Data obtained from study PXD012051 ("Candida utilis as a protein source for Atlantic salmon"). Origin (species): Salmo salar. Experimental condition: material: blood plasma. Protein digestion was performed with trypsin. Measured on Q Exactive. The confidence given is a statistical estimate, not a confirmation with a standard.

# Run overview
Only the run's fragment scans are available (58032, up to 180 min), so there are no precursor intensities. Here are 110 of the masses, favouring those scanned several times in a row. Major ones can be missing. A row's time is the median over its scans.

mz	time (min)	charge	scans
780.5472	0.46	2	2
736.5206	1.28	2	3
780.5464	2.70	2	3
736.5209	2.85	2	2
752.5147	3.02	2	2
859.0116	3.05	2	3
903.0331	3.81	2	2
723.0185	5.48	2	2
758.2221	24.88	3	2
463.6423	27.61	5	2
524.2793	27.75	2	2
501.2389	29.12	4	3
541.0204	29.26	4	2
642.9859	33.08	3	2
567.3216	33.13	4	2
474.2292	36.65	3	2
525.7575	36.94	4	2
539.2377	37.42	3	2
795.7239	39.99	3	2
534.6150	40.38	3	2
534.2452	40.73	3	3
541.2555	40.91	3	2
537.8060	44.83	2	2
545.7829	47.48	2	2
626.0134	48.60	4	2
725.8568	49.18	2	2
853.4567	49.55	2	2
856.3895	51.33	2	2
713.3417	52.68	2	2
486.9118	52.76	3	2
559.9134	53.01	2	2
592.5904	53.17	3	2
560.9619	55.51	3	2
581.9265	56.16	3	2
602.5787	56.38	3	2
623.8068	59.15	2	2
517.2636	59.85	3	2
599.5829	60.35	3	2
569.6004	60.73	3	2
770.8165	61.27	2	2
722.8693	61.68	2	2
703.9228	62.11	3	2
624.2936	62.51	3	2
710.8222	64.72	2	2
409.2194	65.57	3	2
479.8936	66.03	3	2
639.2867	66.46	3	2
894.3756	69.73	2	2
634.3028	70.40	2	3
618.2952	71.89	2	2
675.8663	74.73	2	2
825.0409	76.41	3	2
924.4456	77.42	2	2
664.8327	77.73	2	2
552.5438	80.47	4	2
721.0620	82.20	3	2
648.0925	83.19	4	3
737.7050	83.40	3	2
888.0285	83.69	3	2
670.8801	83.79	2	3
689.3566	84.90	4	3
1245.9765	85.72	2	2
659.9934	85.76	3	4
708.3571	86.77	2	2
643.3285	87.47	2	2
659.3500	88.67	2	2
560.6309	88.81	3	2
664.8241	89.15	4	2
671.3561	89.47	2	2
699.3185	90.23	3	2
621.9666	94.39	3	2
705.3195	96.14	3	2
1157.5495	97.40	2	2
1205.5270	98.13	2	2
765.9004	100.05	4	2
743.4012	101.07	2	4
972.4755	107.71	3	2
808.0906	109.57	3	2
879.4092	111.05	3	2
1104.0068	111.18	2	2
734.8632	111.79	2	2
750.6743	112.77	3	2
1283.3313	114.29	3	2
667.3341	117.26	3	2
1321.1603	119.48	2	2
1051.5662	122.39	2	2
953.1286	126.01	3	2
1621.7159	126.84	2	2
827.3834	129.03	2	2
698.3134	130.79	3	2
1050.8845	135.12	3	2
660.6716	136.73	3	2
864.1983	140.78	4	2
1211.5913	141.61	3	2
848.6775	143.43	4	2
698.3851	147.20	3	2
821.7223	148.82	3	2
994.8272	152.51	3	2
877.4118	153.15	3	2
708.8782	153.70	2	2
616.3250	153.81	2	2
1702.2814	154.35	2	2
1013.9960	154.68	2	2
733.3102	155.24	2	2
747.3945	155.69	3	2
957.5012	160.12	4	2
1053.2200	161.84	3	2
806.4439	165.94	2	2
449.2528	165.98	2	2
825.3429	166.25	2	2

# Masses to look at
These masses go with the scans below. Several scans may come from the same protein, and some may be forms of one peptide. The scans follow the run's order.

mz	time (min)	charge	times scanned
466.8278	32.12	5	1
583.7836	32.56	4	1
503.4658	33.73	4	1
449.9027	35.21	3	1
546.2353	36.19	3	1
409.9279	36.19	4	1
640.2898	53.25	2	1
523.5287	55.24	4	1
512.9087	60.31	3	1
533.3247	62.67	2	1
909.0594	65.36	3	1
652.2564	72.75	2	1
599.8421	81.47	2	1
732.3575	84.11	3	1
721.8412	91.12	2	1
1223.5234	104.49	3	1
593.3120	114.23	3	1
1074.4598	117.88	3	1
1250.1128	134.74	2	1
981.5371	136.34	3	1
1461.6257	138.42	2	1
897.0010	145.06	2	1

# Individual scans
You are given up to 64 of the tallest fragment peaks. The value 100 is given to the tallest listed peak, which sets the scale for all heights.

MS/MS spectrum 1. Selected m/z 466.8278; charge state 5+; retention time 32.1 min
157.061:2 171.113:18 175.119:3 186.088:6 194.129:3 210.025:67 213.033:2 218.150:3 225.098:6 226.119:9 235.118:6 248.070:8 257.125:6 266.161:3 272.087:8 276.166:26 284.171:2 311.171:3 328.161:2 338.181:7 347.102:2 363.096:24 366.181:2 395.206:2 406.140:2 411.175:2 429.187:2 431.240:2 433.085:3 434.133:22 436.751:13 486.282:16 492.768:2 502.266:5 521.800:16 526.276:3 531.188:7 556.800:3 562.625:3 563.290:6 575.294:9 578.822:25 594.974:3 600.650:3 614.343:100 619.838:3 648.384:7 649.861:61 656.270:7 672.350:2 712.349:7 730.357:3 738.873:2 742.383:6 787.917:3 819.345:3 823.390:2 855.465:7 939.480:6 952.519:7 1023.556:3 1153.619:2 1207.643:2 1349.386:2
Identified fragments: y2+ +HK = 284.17, y4+ +YQ = 575.29, y5+ +H = 712.35, y7+ +VQ = 939.48, y9+ +TI = 1153.62, y13++ = 787.92, y15+++ +PQ = 600.65, b2+ +SC(cam) = 248.07, b3+ +D = 363.10, b4+ +A = 434.13, b5+ +P = 531.19, y2-H2O+ = 266.16, y3-NH3+ = 395.21, y6-NH3+ = 823.39, y10-NH3+ = 1207.64, y11-H2O++ = 672.35, a4+ = 406.14
Likeliest peptide: SC(cam)DAPPQVNHATIVQHYQHK (0.99)
Protein: Complement factor H (LOC106599177, A0A1S3R0V0)

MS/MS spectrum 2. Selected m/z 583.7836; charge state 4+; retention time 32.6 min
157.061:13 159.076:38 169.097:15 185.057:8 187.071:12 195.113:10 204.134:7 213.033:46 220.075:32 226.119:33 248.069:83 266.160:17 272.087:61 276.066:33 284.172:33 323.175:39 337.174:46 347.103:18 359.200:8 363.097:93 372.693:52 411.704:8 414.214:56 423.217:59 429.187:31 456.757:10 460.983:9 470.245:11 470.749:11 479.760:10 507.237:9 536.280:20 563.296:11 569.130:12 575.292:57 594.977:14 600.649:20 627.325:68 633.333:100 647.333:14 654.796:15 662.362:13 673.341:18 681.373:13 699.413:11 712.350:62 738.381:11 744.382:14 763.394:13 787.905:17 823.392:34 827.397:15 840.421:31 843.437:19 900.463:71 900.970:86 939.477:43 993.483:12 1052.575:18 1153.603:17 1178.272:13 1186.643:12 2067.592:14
Identified fragments: y2+ +HK = 284.17, y4+ +YQ = 575.29, y5+ +H = 712.35, y6+ +Q = 840.42, y7+ +V = 939.48, y7++ = 470.25, y8+ +I = 1052.58, y9+ +T = 1153.60, y12++ +NHA = 738.38, y13++ +V = 787.91, y15++ +PQ = 900.46, y15+++ = 600.65, b2+ +SC(cam) = 248.07, b3+ +D = 363.10, y2-H2O+ = 266.16, y6-NH3+ = 823.39, y14-NH3++ = 843.44, a2+ = 220.08, int C(cam)DA = 347.10, int QHY = 429.19, int PPQVN = 536.28, int PPQVNH = 673.34, y7++ isotope = 470.75, y15++ isotope = 900.97
Likeliest peptide: SC(cam)DAPPQVNHATIVQHYQHK with an M+2 precursor (0.99)
Protein: Complement factor H (LOC106599177, A0A1S3R0V0)

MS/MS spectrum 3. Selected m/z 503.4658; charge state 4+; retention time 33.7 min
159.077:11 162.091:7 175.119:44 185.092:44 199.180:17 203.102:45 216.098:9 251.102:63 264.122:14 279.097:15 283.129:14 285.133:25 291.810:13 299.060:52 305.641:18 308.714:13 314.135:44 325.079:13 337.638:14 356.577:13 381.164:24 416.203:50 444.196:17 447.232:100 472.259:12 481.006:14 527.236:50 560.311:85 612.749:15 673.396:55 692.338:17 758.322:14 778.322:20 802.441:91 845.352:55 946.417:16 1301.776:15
Identified fragments: y3+ +HC(cam)K = 444.20, y6+ +AEN = 758.32, y7+ +S = 845.35, y8+ +T = 946.42, y10++ +DY = 612.75, b2+ +HF = 285.13, b4+ +NQ = 527.24, b4++ = 264.12, b5++ +M(ox) = 337.64, b3-H2O+ = 381.16
Likeliest peptide: HFNQM(ox)LDYTSAENHC(cam)K (0.99)
Protein: Lectin (LOC106597314, A0A1S3QVR5)
Probable second peptide in the scan: TTELISANR/2 at m/z 502.77, with y1+ = 175.12, b2+ = 203.10, y4+ = 447.23, y5+ = 560.31, y6+ = 673.40, y7+ = 802.44

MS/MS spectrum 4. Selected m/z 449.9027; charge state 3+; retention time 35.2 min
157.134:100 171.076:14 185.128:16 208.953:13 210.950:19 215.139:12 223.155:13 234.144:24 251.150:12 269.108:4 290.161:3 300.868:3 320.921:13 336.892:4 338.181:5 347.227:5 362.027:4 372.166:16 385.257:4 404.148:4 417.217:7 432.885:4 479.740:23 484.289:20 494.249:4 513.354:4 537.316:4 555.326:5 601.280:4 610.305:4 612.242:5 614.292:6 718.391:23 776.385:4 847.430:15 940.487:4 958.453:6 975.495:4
Identified fragments: y2+ +SK = 234.14, y3+ +I = 347.23, y4+ +H = 484.29, y5+ +A = 555.33, y6+ +Y = 718.39, y7+ +E = 847.43, y8+ +Q = 975.50, b2+ +AI = 185.13, y5-H2O+ = 537.32, y8-NH3+ = 958.45, y8-NH3++ = 479.74, a2+ = 157.13, int HI-CO = 223.16, int HI = 251.15, int HIS = 338.18, int YAH = 372.17
Likeliest peptide: AISTQEYAHISK (0.99)
Protein: Periostin isoform X1 (LOC106612876, A0A1S3T049)

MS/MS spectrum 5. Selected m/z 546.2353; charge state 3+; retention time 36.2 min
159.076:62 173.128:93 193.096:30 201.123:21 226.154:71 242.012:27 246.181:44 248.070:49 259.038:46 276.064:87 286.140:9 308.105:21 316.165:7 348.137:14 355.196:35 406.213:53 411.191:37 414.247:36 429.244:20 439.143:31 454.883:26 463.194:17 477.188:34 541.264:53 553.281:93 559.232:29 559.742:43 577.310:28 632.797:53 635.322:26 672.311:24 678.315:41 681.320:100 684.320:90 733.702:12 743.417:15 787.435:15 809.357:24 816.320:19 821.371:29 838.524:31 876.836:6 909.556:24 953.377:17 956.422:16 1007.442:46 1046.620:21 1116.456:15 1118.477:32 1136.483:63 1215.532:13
Identified fragments: y2+ +VK = 246.18, y3+ +C(cam) = 406.21, y4+ +F = 553.28, y5+ +M = 684.32, y6+ +H = 821.37, y6++ = 411.19, y8+ +GE = 1007.44, y9+ +E = 1136.48, y10++ +K = 632.80, y11++ +P = 681.32, b2+ +DC(cam) = 276.06, b7+ = 816.32, b8+ +H = 953.38, b8++ = 477.19, y9-H2O+ = 1118.48, y9-H2O++ = 559.74, y11-H2O++ = 672.31, a2+ = 248.07, int PK = 226.15, int FC(cam) = 308.11, int PKE = 355.20, int MFC(cam) = 439.14, int PKEGE = 541.26, int PKEGEH = 678.32
Likeliest peptide: DC(cam)PKEGEHMFC(cam)VK (0.99)
Protein: Complement component C6 (CO6, C0H9G0)

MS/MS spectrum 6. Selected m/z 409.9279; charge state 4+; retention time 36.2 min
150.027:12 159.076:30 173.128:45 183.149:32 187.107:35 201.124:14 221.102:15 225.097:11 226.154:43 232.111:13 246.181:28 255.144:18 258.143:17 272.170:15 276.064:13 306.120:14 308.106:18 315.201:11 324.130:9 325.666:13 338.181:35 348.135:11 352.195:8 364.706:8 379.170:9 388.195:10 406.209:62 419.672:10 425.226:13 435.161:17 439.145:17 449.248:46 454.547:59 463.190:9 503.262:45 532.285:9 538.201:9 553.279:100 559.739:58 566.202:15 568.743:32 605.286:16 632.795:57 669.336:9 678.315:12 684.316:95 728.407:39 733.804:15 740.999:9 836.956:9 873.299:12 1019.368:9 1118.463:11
The same neutral mass as scan 5, at another charge and at about the same time. Recurring here: scan 5's b2+, y2+, y3+, y4+, y5+ and y10++.
Identified fragments: y2+ +VK = 246.18, y3+ +C(cam) = 406.21, y4+ +F = 553.28, y5+ +M = 684.32, y9++ = 568.74, y10++ +K = 632.80, y11+++ +P = 454.55, b2+ +DC(cam) = 276.06, y9-H2O+ = 1118.46, y9-H2O++ = 559.74, int PK = 226.15, int KE = 258.14, int GEH-H2O = 306.12, int FC(cam) = 308.11, int GEH = 324.13, int MFC(cam) = 439.15, int PKEGEH = 678.32
Likeliest peptide: DC(cam)PKEGEHMFC(cam)VK (0.99)
Protein: Complement component C6 (CO6, C0H9G0)

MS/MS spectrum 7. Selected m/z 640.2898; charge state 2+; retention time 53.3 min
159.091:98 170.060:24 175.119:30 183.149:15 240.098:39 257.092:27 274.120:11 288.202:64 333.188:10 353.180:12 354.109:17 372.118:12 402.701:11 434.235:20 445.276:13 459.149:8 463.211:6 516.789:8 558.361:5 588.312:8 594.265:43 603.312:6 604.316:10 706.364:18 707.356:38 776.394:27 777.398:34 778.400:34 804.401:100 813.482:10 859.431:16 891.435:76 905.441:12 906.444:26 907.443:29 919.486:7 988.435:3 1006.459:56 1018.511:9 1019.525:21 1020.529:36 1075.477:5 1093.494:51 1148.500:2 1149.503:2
Identified fragments: y1+ +R = 175.12, y3+ +AS = 333.19, y4+ +T = 434.24, y5+ +C(cam) = 594.27, y6+ +L = 707.36, y7+ +P = 804.40, y7++ = 402.70, y8+ +S = 891.44, y9+ +D = 1006.46, y10+ +S = 1093.49, b2+ +WS = 274.12, y10-H2O+ = 1075.48, immonium W = 159.09
Likeliest peptide: WSDSPLC(cam)TASR (0.99)
Protein: Complement factor H (LOC106599177, A0A1S3R0V0)

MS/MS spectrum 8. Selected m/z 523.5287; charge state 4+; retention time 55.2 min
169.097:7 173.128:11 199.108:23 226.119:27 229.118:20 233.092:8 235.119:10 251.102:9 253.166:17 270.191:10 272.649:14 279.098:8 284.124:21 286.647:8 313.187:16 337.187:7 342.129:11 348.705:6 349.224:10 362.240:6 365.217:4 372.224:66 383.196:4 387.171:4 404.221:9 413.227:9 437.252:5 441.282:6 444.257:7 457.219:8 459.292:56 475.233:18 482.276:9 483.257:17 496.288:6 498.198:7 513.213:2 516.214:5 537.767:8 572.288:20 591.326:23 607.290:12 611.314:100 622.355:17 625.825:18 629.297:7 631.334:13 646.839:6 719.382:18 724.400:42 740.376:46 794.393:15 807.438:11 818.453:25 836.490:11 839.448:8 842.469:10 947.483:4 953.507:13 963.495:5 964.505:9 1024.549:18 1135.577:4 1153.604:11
Identified fragments: y3+ +SKK = 362.24, y4+ +P = 459.29, y5+ +Y = 622.36, y7+ +TL = 836.49, y9+ +GM = 1024.55, y11++ +PE = 625.83, b4+ = 475.23, b5+ +P = 572.29, b5++ = 286.65, b7+ +PA = 740.38, b8+ +V = 839.45, y4-H2O+ = 441.28, y10-H2O+ = 1135.58, b4-H2O+ = 457.22, b4-H2O++ = 229.12, int PEG = 284.12, int PSK = 313.19, int PPAV = 365.22, int VPEG = 383.20, int PEGMT = 516.21, int PEGMTL = 629.30
Likeliest peptide: KVC(cam)SPPAVPEGMTLYPSKK with an M+2 precursor (0.99)
Protein: Complement component C6 (CO6, C0H9G0)

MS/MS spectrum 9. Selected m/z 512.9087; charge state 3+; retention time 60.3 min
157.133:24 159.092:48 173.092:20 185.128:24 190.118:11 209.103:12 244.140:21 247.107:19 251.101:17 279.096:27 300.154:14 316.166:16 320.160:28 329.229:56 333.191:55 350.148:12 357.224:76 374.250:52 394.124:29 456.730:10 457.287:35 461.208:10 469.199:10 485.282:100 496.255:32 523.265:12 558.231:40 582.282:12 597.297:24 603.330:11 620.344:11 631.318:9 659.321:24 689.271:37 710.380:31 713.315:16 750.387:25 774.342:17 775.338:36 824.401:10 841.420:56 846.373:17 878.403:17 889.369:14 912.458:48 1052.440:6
Identified fragments: y2+ +WK = 333.19, y3+ +Y = 496.26, y4+ +Y = 659.32, y5+ +D = 774.34, y6+ +D = 889.37, y7+ +Y = 1052.44, b2+ +RS = 244.14, b3+ +I = 357.22, b4+ +Q = 485.28, b7+ +YDD = 878.40, y2-NH3+ = 316.17, b5-NH3+ = 631.32, a3+ = 329.23, a4+ = 457.29, int YDD = 394.12, immonium W = 159.09
Likeliest peptide: RSIQYDDYYWK (0.99)
Protein: Complement component C6 (CO6, C0H9G0)

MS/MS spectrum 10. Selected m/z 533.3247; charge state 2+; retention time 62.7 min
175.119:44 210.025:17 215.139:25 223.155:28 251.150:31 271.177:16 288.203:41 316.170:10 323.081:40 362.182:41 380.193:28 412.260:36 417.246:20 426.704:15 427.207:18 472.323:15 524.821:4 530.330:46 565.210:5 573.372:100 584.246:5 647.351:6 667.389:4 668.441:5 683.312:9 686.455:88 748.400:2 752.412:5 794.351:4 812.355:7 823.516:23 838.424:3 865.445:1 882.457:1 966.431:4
Identified fragments: y1+ +R = 175.12, y2+ +I = 288.20, y4+ +AI = 472.32, y5+ +T = 573.37, y6+ +L = 686.46, y7+ +H = 823.52, y7++ = 412.26, b3+ +EIH = 380.19, y2-NH3+ = 271.18, y6-H2O+ = 668.44, b3-H2O+ = 362.18, b6-H2O+ = 647.35, a2+ = 215.14, int IH-CO = 223.16, int IH = 251.15
Likeliest peptide: EIHLTAIIR (0.99)
Protein: Multiple inositol polyphosphate phosphatase 1 (LOC106577007, A0A1S3N500)

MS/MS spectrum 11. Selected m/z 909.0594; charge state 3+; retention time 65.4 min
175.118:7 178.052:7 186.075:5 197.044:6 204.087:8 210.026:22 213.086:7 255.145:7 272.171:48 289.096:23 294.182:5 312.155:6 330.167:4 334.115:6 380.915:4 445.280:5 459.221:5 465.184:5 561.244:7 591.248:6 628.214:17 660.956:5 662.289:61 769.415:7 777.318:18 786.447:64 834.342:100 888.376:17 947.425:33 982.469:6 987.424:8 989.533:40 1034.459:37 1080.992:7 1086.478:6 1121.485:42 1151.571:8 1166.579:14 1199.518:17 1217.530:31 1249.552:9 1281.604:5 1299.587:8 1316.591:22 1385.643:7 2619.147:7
Identified fragments: y1+ +R = 175.12, y2+ +P = 272.17, y4+ +C(cam)E = 561.24, y5+ +T = 662.29, y6+ +D = 777.32, y7+ +G = 834.34, y8+ +L = 947.43, y9+ +S = 1034.46, y10+ +S = 1121.49, y11+ +Q = 1249.55, b3+ +ETV = 330.17, b10+ = 1217.53, b11+ +V = 1316.59, y2-NH3+ = 255.15, b2-H2O+ = 213.09, b3-H2O+ = 312.16, b4-H2O+ = 459.22, b10-H2O+ = 1199.52, int C(cam)Q = 289.10
Likeliest peptide: ETVFIHC(cam)NTDVC(cam)QSSLGDTC(cam)EPR (0.99)
Protein: Zona pellucida sperm-binding protein 4 (LOC106573520, A0A1S3MLW1)

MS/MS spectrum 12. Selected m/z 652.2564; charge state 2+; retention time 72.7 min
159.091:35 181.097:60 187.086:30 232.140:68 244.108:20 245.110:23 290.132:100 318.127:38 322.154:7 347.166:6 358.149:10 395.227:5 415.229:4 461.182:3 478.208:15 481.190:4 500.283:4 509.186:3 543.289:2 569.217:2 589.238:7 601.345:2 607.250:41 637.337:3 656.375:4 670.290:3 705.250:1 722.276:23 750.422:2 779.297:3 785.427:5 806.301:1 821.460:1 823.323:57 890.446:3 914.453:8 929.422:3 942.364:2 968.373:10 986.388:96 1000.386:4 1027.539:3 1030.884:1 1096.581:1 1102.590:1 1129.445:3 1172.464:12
Identified fragments: y2+ +GR = 232.14, y3+ +D = 347.17, y4+ +M = 478.21, y5+ +E = 607.25, y6+ +D = 722.28, y7+ +T = 823.32, y8+ +Y = 986.39, y9+ +W = 1172.46, b2+ +MW = 318.13, b3+ +Y = 481.19, y4-NH3+ = 461.18, y5-H2O+ = 589.24, y6-NH3+ = 705.25, y7-NH3+ = 806.30, y8-H2O+ = 968.37, a2+ = 290.13, int YTDE = 509.19, immonium W = 159.09
Likeliest peptide: MWYTDEMDGR (0.99)
Protein: Multiple inositol polyphosphate phosphatase 1 (LOC106577007, A0A1S3N500)

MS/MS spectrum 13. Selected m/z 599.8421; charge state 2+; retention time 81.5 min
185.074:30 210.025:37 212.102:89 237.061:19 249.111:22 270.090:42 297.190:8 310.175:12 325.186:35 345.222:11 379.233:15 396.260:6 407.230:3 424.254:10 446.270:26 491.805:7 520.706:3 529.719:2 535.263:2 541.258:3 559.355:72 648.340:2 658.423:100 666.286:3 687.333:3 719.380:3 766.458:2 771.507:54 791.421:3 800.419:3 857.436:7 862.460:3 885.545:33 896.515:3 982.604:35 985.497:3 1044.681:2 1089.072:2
Identified fragments: y3+ +LGR = 345.22, y4+ +T = 446.27, y5+ +L = 559.36, y6+ +V = 658.42, y7+ +I = 771.51, y8+ +N = 885.55, y9+ +P = 982.60, y9++ = 491.81, b5+ = 541.26, int PN = 212.10, int PNI = 325.19, int PNIV = 424.25
Likeliest peptide: TDPNIVLTLGR (0.99)
Protein: Zona pellucida sperm-binding protein 4 (LOC106573520, A0A1S3MLW1)

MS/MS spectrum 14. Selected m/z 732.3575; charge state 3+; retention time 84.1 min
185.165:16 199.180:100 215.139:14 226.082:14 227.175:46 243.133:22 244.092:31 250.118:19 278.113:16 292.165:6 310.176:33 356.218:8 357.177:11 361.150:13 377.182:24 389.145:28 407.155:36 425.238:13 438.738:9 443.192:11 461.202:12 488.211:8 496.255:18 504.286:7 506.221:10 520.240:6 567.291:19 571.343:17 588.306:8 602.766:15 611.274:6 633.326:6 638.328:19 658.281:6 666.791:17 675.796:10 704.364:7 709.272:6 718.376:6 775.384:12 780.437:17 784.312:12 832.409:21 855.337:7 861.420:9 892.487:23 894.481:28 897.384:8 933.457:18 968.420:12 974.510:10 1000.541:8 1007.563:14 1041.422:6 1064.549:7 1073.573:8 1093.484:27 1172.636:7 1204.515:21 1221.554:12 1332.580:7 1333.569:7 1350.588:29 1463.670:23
Identified fragments: y2+ +YK = 310.18, y3+ +W = 496.26, y4+ +A = 567.29, y5+ +A = 638.33, y6+ +H = 775.38, y7+ +G = 832.41, y8+ +T = 933.46, y9+ +C(cam) = 1093.48, y10+ +Q = 1221.55, y10++ = 611.27, y11+ +E = 1350.59, y11++ = 675.80, y12+ +I = 1463.67, b2+ +LL = 227.18, b3+ +E = 356.22, b5+ +NY = 633.33, b8+ +VIE = 974.51, y2-H2O+ = 292.17, y10-NH3+ = 1204.52, y10-NH3++ = 602.77, y11-H2O+ = 1332.58, y11-NH3+ = 1333.57, y11-H2O++ = 666.79, a2+ = 199.18, int LE-CO = 215.14, int EN-H2O = 226.08, int LE = 243.13, int EN = 244.09, int NY-CO = 250.12, int NY = 278.11, int LEN = 357.18, int NYV = 377.18, int ENY-H2O = 389.15, int ENY = 407.16, int ENYV = 506.22, int LENY = 520.24
Likeliest peptide: LLENYVIEQC(cam)TGHAAWYK (0.99)
Protein: Lectin (LOC106597314, A0A1S3QVR5)

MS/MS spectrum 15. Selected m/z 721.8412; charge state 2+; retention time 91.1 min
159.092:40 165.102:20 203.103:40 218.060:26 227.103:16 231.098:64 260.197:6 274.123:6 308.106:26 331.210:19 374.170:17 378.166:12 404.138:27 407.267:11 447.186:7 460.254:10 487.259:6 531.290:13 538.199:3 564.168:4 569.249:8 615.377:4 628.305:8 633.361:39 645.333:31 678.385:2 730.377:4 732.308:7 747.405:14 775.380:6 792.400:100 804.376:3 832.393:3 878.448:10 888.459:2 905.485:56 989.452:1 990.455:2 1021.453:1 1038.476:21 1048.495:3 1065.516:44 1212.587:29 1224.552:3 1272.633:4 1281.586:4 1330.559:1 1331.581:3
Identified fragments: y3+ +VGR = 331.21, y4+ +E = 460.25, y5+ +A = 531.29, y6+ +N = 645.33, y7+ +F = 792.40, y8+ +I = 905.49, y9+ +C(cam) = 1065.52, y10+ +F = 1212.59, b2+ +TE = 231.10, b3+ +F = 378.17, b4+ +C(cam) = 538.20, y6-NH3+ = 628.31, y7-NH3+ = 775.38, y8-NH3+ = 888.46, y9-NH3+ = 1048.50, a2+ = 203.10, int C(cam)I = 274.12, int FC(cam) = 308.11
Likeliest peptide: TEFC(cam)IFNAEVGR (0.99)
Protein: Complement component C6 (CO6, C0H9G0)

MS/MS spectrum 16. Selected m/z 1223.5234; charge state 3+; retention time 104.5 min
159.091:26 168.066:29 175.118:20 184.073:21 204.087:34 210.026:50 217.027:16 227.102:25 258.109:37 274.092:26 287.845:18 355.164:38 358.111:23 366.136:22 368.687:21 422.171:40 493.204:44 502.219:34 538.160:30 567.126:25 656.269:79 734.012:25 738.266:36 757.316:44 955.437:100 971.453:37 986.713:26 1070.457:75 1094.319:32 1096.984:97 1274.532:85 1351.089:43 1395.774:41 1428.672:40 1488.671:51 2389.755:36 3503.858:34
Identified fragments: y3+ +C(cam)DK = 422.17, y4+ +A = 493.20, y5+ +Y = 656.27, y6+ +T = 757.32, y8+ +TL = 971.45, y11+ +DGM = 1274.53, b4+ = 502.22, b8+ = 955.44, b9+ +N(deam) = 1070.46, b13+ = 1488.67, b6-H2O++ = 355.16, int PE = 227.10, int EQ = 258.11
Likeliest peptide: GC(cam)QRPQLDN(deam)GFVDPEQEMYQDGMTLTYAC(cam)DK with an M+1 precursor (0.90)
Protein: Complement factor H (LOC106599177, A0A1S3R0V0)

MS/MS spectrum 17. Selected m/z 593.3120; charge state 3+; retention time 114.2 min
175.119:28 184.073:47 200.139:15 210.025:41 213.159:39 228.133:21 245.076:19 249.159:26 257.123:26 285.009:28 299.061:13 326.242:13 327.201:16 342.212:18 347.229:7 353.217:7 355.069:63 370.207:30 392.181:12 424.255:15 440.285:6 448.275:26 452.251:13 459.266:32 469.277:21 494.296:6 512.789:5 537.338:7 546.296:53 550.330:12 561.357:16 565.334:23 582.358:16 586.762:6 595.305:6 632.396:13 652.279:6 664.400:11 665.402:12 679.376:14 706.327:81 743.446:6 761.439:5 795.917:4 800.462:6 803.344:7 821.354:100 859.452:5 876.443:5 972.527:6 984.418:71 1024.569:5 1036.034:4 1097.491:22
Identified fragments: y1+ +R = 175.12, y4+ +GNL = 459.27, y5+ +S = 546.30, y6+ +C(cam) = 706.33, y7+ +D = 821.35, y8+ +Y = 984.42, y9+ +L = 1097.49, b3+ +AAN = 257.12, b4+ +L = 370.21, b5+ +V = 469.28, b6+ +L = 582.36, y7-H2O+ = 803.34, b5-NH3+ = 452.25, b6-NH3+ = 565.33, b7-NH3+ = 664.40, a4+ = 342.21, int NL-CO = 200.14, int LV = 213.16, int NL = 228.13, int LVL = 326.24, int NLV = 327.20, int LYD = 392.18, int NLVL = 440.29
Likeliest peptide: AANLVLVLYDC(cam)SGNLR (0.99)
Protein: Multiple inositol polyphosphate phosphatase 1 (LOC106577007, A0A1S3N500)

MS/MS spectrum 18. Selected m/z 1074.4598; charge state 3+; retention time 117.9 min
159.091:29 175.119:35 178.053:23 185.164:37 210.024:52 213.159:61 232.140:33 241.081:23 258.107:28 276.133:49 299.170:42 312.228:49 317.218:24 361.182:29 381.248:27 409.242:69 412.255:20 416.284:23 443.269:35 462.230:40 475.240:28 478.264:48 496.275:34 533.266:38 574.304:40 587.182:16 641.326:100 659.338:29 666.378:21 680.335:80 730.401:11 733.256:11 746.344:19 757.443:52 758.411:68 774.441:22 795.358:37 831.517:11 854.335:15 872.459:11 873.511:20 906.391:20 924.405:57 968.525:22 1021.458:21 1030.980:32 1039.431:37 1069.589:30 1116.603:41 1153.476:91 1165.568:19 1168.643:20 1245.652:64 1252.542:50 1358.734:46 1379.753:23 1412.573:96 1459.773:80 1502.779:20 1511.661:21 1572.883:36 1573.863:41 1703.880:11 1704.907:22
Identified fragments: y1+ +R = 175.12, y2+ +G = 232.14, y3+ +E = 361.18, y4+ +T = 462.23, y5+ +A = 533.27, y6+ +F = 680.34, y7+ +D = 795.36, y8+ +E = 924.41, y9+ +D = 1039.43, y10+ +N = 1153.48, y11+ +V = 1252.54, y12+ +C(cam) = 1412.57, b2+ +QE = 258.11, y8-H2O+ = 906.39, b2-NH3+ = 241.08, b5-NH3+ = 587.18, b6-H2O+ = 733.26
Likeliest peptide: QEEGC(cam)FISIFQEQNVC(cam)VNDEDFATEGR (0.99)
Protein: Complement component C6 (CO6, C0H9G0)
Probable second peptide in the scan: IVVMMITLENEVTELQKR/2 at m/z 1073.58, with b2+ = 213.16, b3+ = 312.23, b4+ = 443.27, b5+ = 574.30, y6+ = 774.44, y7+ = 873.51, y9+ = 1116.60, y11+ = 1358.73, y12+ = 1459.77

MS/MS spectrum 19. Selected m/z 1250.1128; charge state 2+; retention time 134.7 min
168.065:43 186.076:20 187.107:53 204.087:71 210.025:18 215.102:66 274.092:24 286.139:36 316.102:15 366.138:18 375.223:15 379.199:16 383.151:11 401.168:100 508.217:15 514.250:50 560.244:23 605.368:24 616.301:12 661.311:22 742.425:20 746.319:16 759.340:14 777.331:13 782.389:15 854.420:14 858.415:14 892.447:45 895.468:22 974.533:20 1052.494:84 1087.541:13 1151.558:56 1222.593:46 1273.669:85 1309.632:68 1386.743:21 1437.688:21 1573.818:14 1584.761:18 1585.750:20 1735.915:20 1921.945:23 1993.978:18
Identified fragments: y3+ +TMK = 379.20, y5+ +LL = 605.37, y6+ +H = 742.43, y8+ +TM = 974.53, y11+ +GLE = 1273.67, y12+ +L = 1386.74, y14+ +YW = 1735.92, y16+ +GE = 1921.95, b7-H2O+ = 560.24, b9-H2O+ = 746.32
Likeliest peptide: SGFGSAAGEYWLGLETMHLLTMK (0.90)
Protein: Microfibril-associated glycoprotein 4-like isoform X1 (LOC106591053, A0A1S3QCJ5)

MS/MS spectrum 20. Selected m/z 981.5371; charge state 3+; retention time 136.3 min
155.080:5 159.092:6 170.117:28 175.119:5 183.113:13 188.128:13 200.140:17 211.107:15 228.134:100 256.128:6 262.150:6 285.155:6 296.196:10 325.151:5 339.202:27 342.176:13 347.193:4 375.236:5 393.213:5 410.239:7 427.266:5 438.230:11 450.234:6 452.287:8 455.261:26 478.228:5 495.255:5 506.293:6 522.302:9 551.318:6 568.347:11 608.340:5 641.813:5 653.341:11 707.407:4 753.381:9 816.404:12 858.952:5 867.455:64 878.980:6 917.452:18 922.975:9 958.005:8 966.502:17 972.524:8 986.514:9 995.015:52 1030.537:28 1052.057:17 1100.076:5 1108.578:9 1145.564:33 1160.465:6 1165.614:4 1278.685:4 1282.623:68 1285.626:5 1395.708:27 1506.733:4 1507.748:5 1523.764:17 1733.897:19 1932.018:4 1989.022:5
Identified fragments: y1+ +R = 175.12, y9+ = 1108.58, y13+ = 1523.76, b4+ = 339.20, y13-NH3+ = 1506.73, y13-H2O++ = 753.38, y13-NH3+ isotope = 1507.75
Likeliest peptide: AGIPKGVINIVPGSGGMVGQRLSDHPDIR with an M+2 precursor (0.45); alternatively NLQSLRLDANQIASVPESSFRGLASLR (0.10)
Protein: 10-formyltetrahydrofolate dehydrogenase (LOC106576152, A0A1S3MZC1), if the peptide is right

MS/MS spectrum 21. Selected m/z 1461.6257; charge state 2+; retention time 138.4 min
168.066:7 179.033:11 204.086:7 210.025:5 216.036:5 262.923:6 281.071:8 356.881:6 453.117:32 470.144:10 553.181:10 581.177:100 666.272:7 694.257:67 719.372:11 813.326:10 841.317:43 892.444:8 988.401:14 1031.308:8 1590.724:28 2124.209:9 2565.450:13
Identified fragments: y6+ = 719.37, y14+ = 1590.72, b2+ +C(pyrocam)H = 281.07, b4+ +GD = 453.12, b5+ +Q = 581.18, b6+ +L = 694.26, b7+ +F = 841.32, b8+ +F = 988.40, a5+ = 553.18
Likeliest peptide: C(pyrocam)HGDQLFFMNVGPC(cam)DEDVVSLDWAK (0.40)
Protein: Complement component C6 (CO6, C0H9G0), if the peptide is right

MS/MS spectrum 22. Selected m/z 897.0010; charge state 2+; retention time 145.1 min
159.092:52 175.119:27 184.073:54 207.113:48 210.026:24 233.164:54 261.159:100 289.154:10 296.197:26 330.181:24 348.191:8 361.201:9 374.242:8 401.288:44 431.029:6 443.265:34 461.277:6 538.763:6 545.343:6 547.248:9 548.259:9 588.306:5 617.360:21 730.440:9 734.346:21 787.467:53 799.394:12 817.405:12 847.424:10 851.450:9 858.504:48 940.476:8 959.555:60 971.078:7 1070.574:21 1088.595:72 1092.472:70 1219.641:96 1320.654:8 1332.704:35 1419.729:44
Identified fragments: y1+ +R = 175.12, y3+ +LL = 401.29, y5+ +TD = 617.36, y6+ +L = 730.44, y7+ +G = 787.47, y8+ +A = 858.50, y9+ +T = 959.56, y10+ +E = 1088.60, y11+ +M = 1219.64, y12+ +L = 1332.70, y13+ +S = 1419.73, b2+ +IF = 261.16, b3+ +L = 374.24, b4+ +S = 461.28, y10-H2O+ = 1070.57, b4-H2O+ = 443.27, a2+ = 233.16, int FLS-H2O = 330.18, int FLS = 348.19
Likeliest peptide: IFLSLMETAGLTDLLR (0.99)
Protein: a variant or close relative of Periostin isoform X1 (LOC106612876, A0A1S3T049)

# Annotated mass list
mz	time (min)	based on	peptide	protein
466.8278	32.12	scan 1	SC(cam)DAPPQVNHATIVQHYQHK	Complement factor H (A0A1S3R0V0)
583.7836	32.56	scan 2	SC(cam)DAPPQVNHATIVQHYQHK with an M+2 precursor	Complement factor H (A0A1S3R0V0)
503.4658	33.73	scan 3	HFNQM(ox)LDYTSAENHC(cam)K	Lectin (A0A1S3QVR5)
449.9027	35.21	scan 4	AISTQEYAHISK	Periostin isoform X1 (A0A1S3T049)
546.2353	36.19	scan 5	DC(cam)PKEGEHMFC(cam)VK	CO6
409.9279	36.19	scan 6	DC(cam)PKEGEHMFC(cam)VK	CO6
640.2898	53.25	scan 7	WSDSPLC(cam)TASR	Complement factor H (A0A1S3R0V0)
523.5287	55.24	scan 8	KVC(cam)SPPAVPEGMTLYPSKK with an M+2 precursor	CO6
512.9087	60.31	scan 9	RSIQYDDYYWK	CO6
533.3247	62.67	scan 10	EIHLTAIIR	Multiple inositol polyphosphate phosphatase 1 (A0A1S3N500)
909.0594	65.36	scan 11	ETVFIHC(cam)NTDVC(cam)QSSLGDTC(cam)EPR	Zona pellucida sperm-binding protein 4 (A0A1S3MLW1)
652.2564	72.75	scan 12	MWYTDEMDGR	Multiple inositol polyphosphate phosphatase 1 (A0A1S3N500)
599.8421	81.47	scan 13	TDPNIVLTLGR	Zona pellucida sperm-binding protein 4 (A0A1S3MLW1)
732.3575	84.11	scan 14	LLENYVIEQC(cam)TGHAAWYK	Lectin (A0A1S3QVR5)
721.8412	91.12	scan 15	TEFC(cam)IFNAEVGR	CO6
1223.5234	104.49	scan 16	GC(cam)QRPQLDN(deam)GFVDPEQEMYQDGMTLTYAC(cam)DK with an M+1 precursor	Complement factor H (A0A1S3R0V0)
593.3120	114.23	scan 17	AANLVLVLYDC(cam)SGNLR	Multiple inositol polyphosphate phosphatase 1 (A0A1S3N500)
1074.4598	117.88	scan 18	QEEGC(cam)FISIFQEQNVC(cam)VNDEDFATEGR	CO6
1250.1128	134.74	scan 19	SGFGSAAGEYWLGLETMHLLTMK	Microfibril-associated glycoprotein 4-like isoform X1 (A0A1S3QCJ5)
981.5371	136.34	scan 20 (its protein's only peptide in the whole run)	AGIPKGVINIVPGSGGMVGQRLSDHPDIR with an M+2 precursor (only a guess)	10-formyltetrahydrofolate dehydrogenase (A0A1S3MZC1), if the peptide is right (rests on one peptide)
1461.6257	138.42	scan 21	C(pyrocam)HGDQLFFMNVGPC(cam)DEDVVSLDWAK (only a guess)	CO6, if the peptide is right
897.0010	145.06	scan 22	IFLSLMETAGLTDLLR	a variant or close relative of Periostin isoform X1 (A0A1S3T049)

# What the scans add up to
- Scans 1, 2, 7 and 16: 3 peptides of Complement factor H (LOC106599177, A0A1S3R0V0). These scans cover residues 27-57 and 77-107 of its 192 residues.
- Scans 3 and 14: 2 peptides of Lectin (LOC106597314, A0A1S3QVR5). These scans cover residues 31-48 and 56-71 of its 201 residues.
- Scans 4 and 22: 2 peptides of Periostin isoform X1 (LOC106612876, A0A1S3T049) or of its close relatives.
- Scans 5, 6, 8, 9, 15 and 18: 5 peptides of Complement component C6 (CO6, C0H9G0). These scans cover residues 49-59, 611-637, 706-724, 803-814 and 891-903 of its 940 residues. Scan 21 may belong here too.
- Scans 10, 12 and 17: 3 peptides of Multiple inositol polyphosphate phosphatase 1 (LOC106577007, A0A1S3N500). These scans cover residues 75-83, 123-132 and 393-408 of its 461 residues.
- Scans 11 and 13: 2 peptides of Zona pellucida sperm-binding protein 4 (LOC106573520, A0A1S3MLW1). These scans cover residues 392-402 and 471-493 of its 531 residues.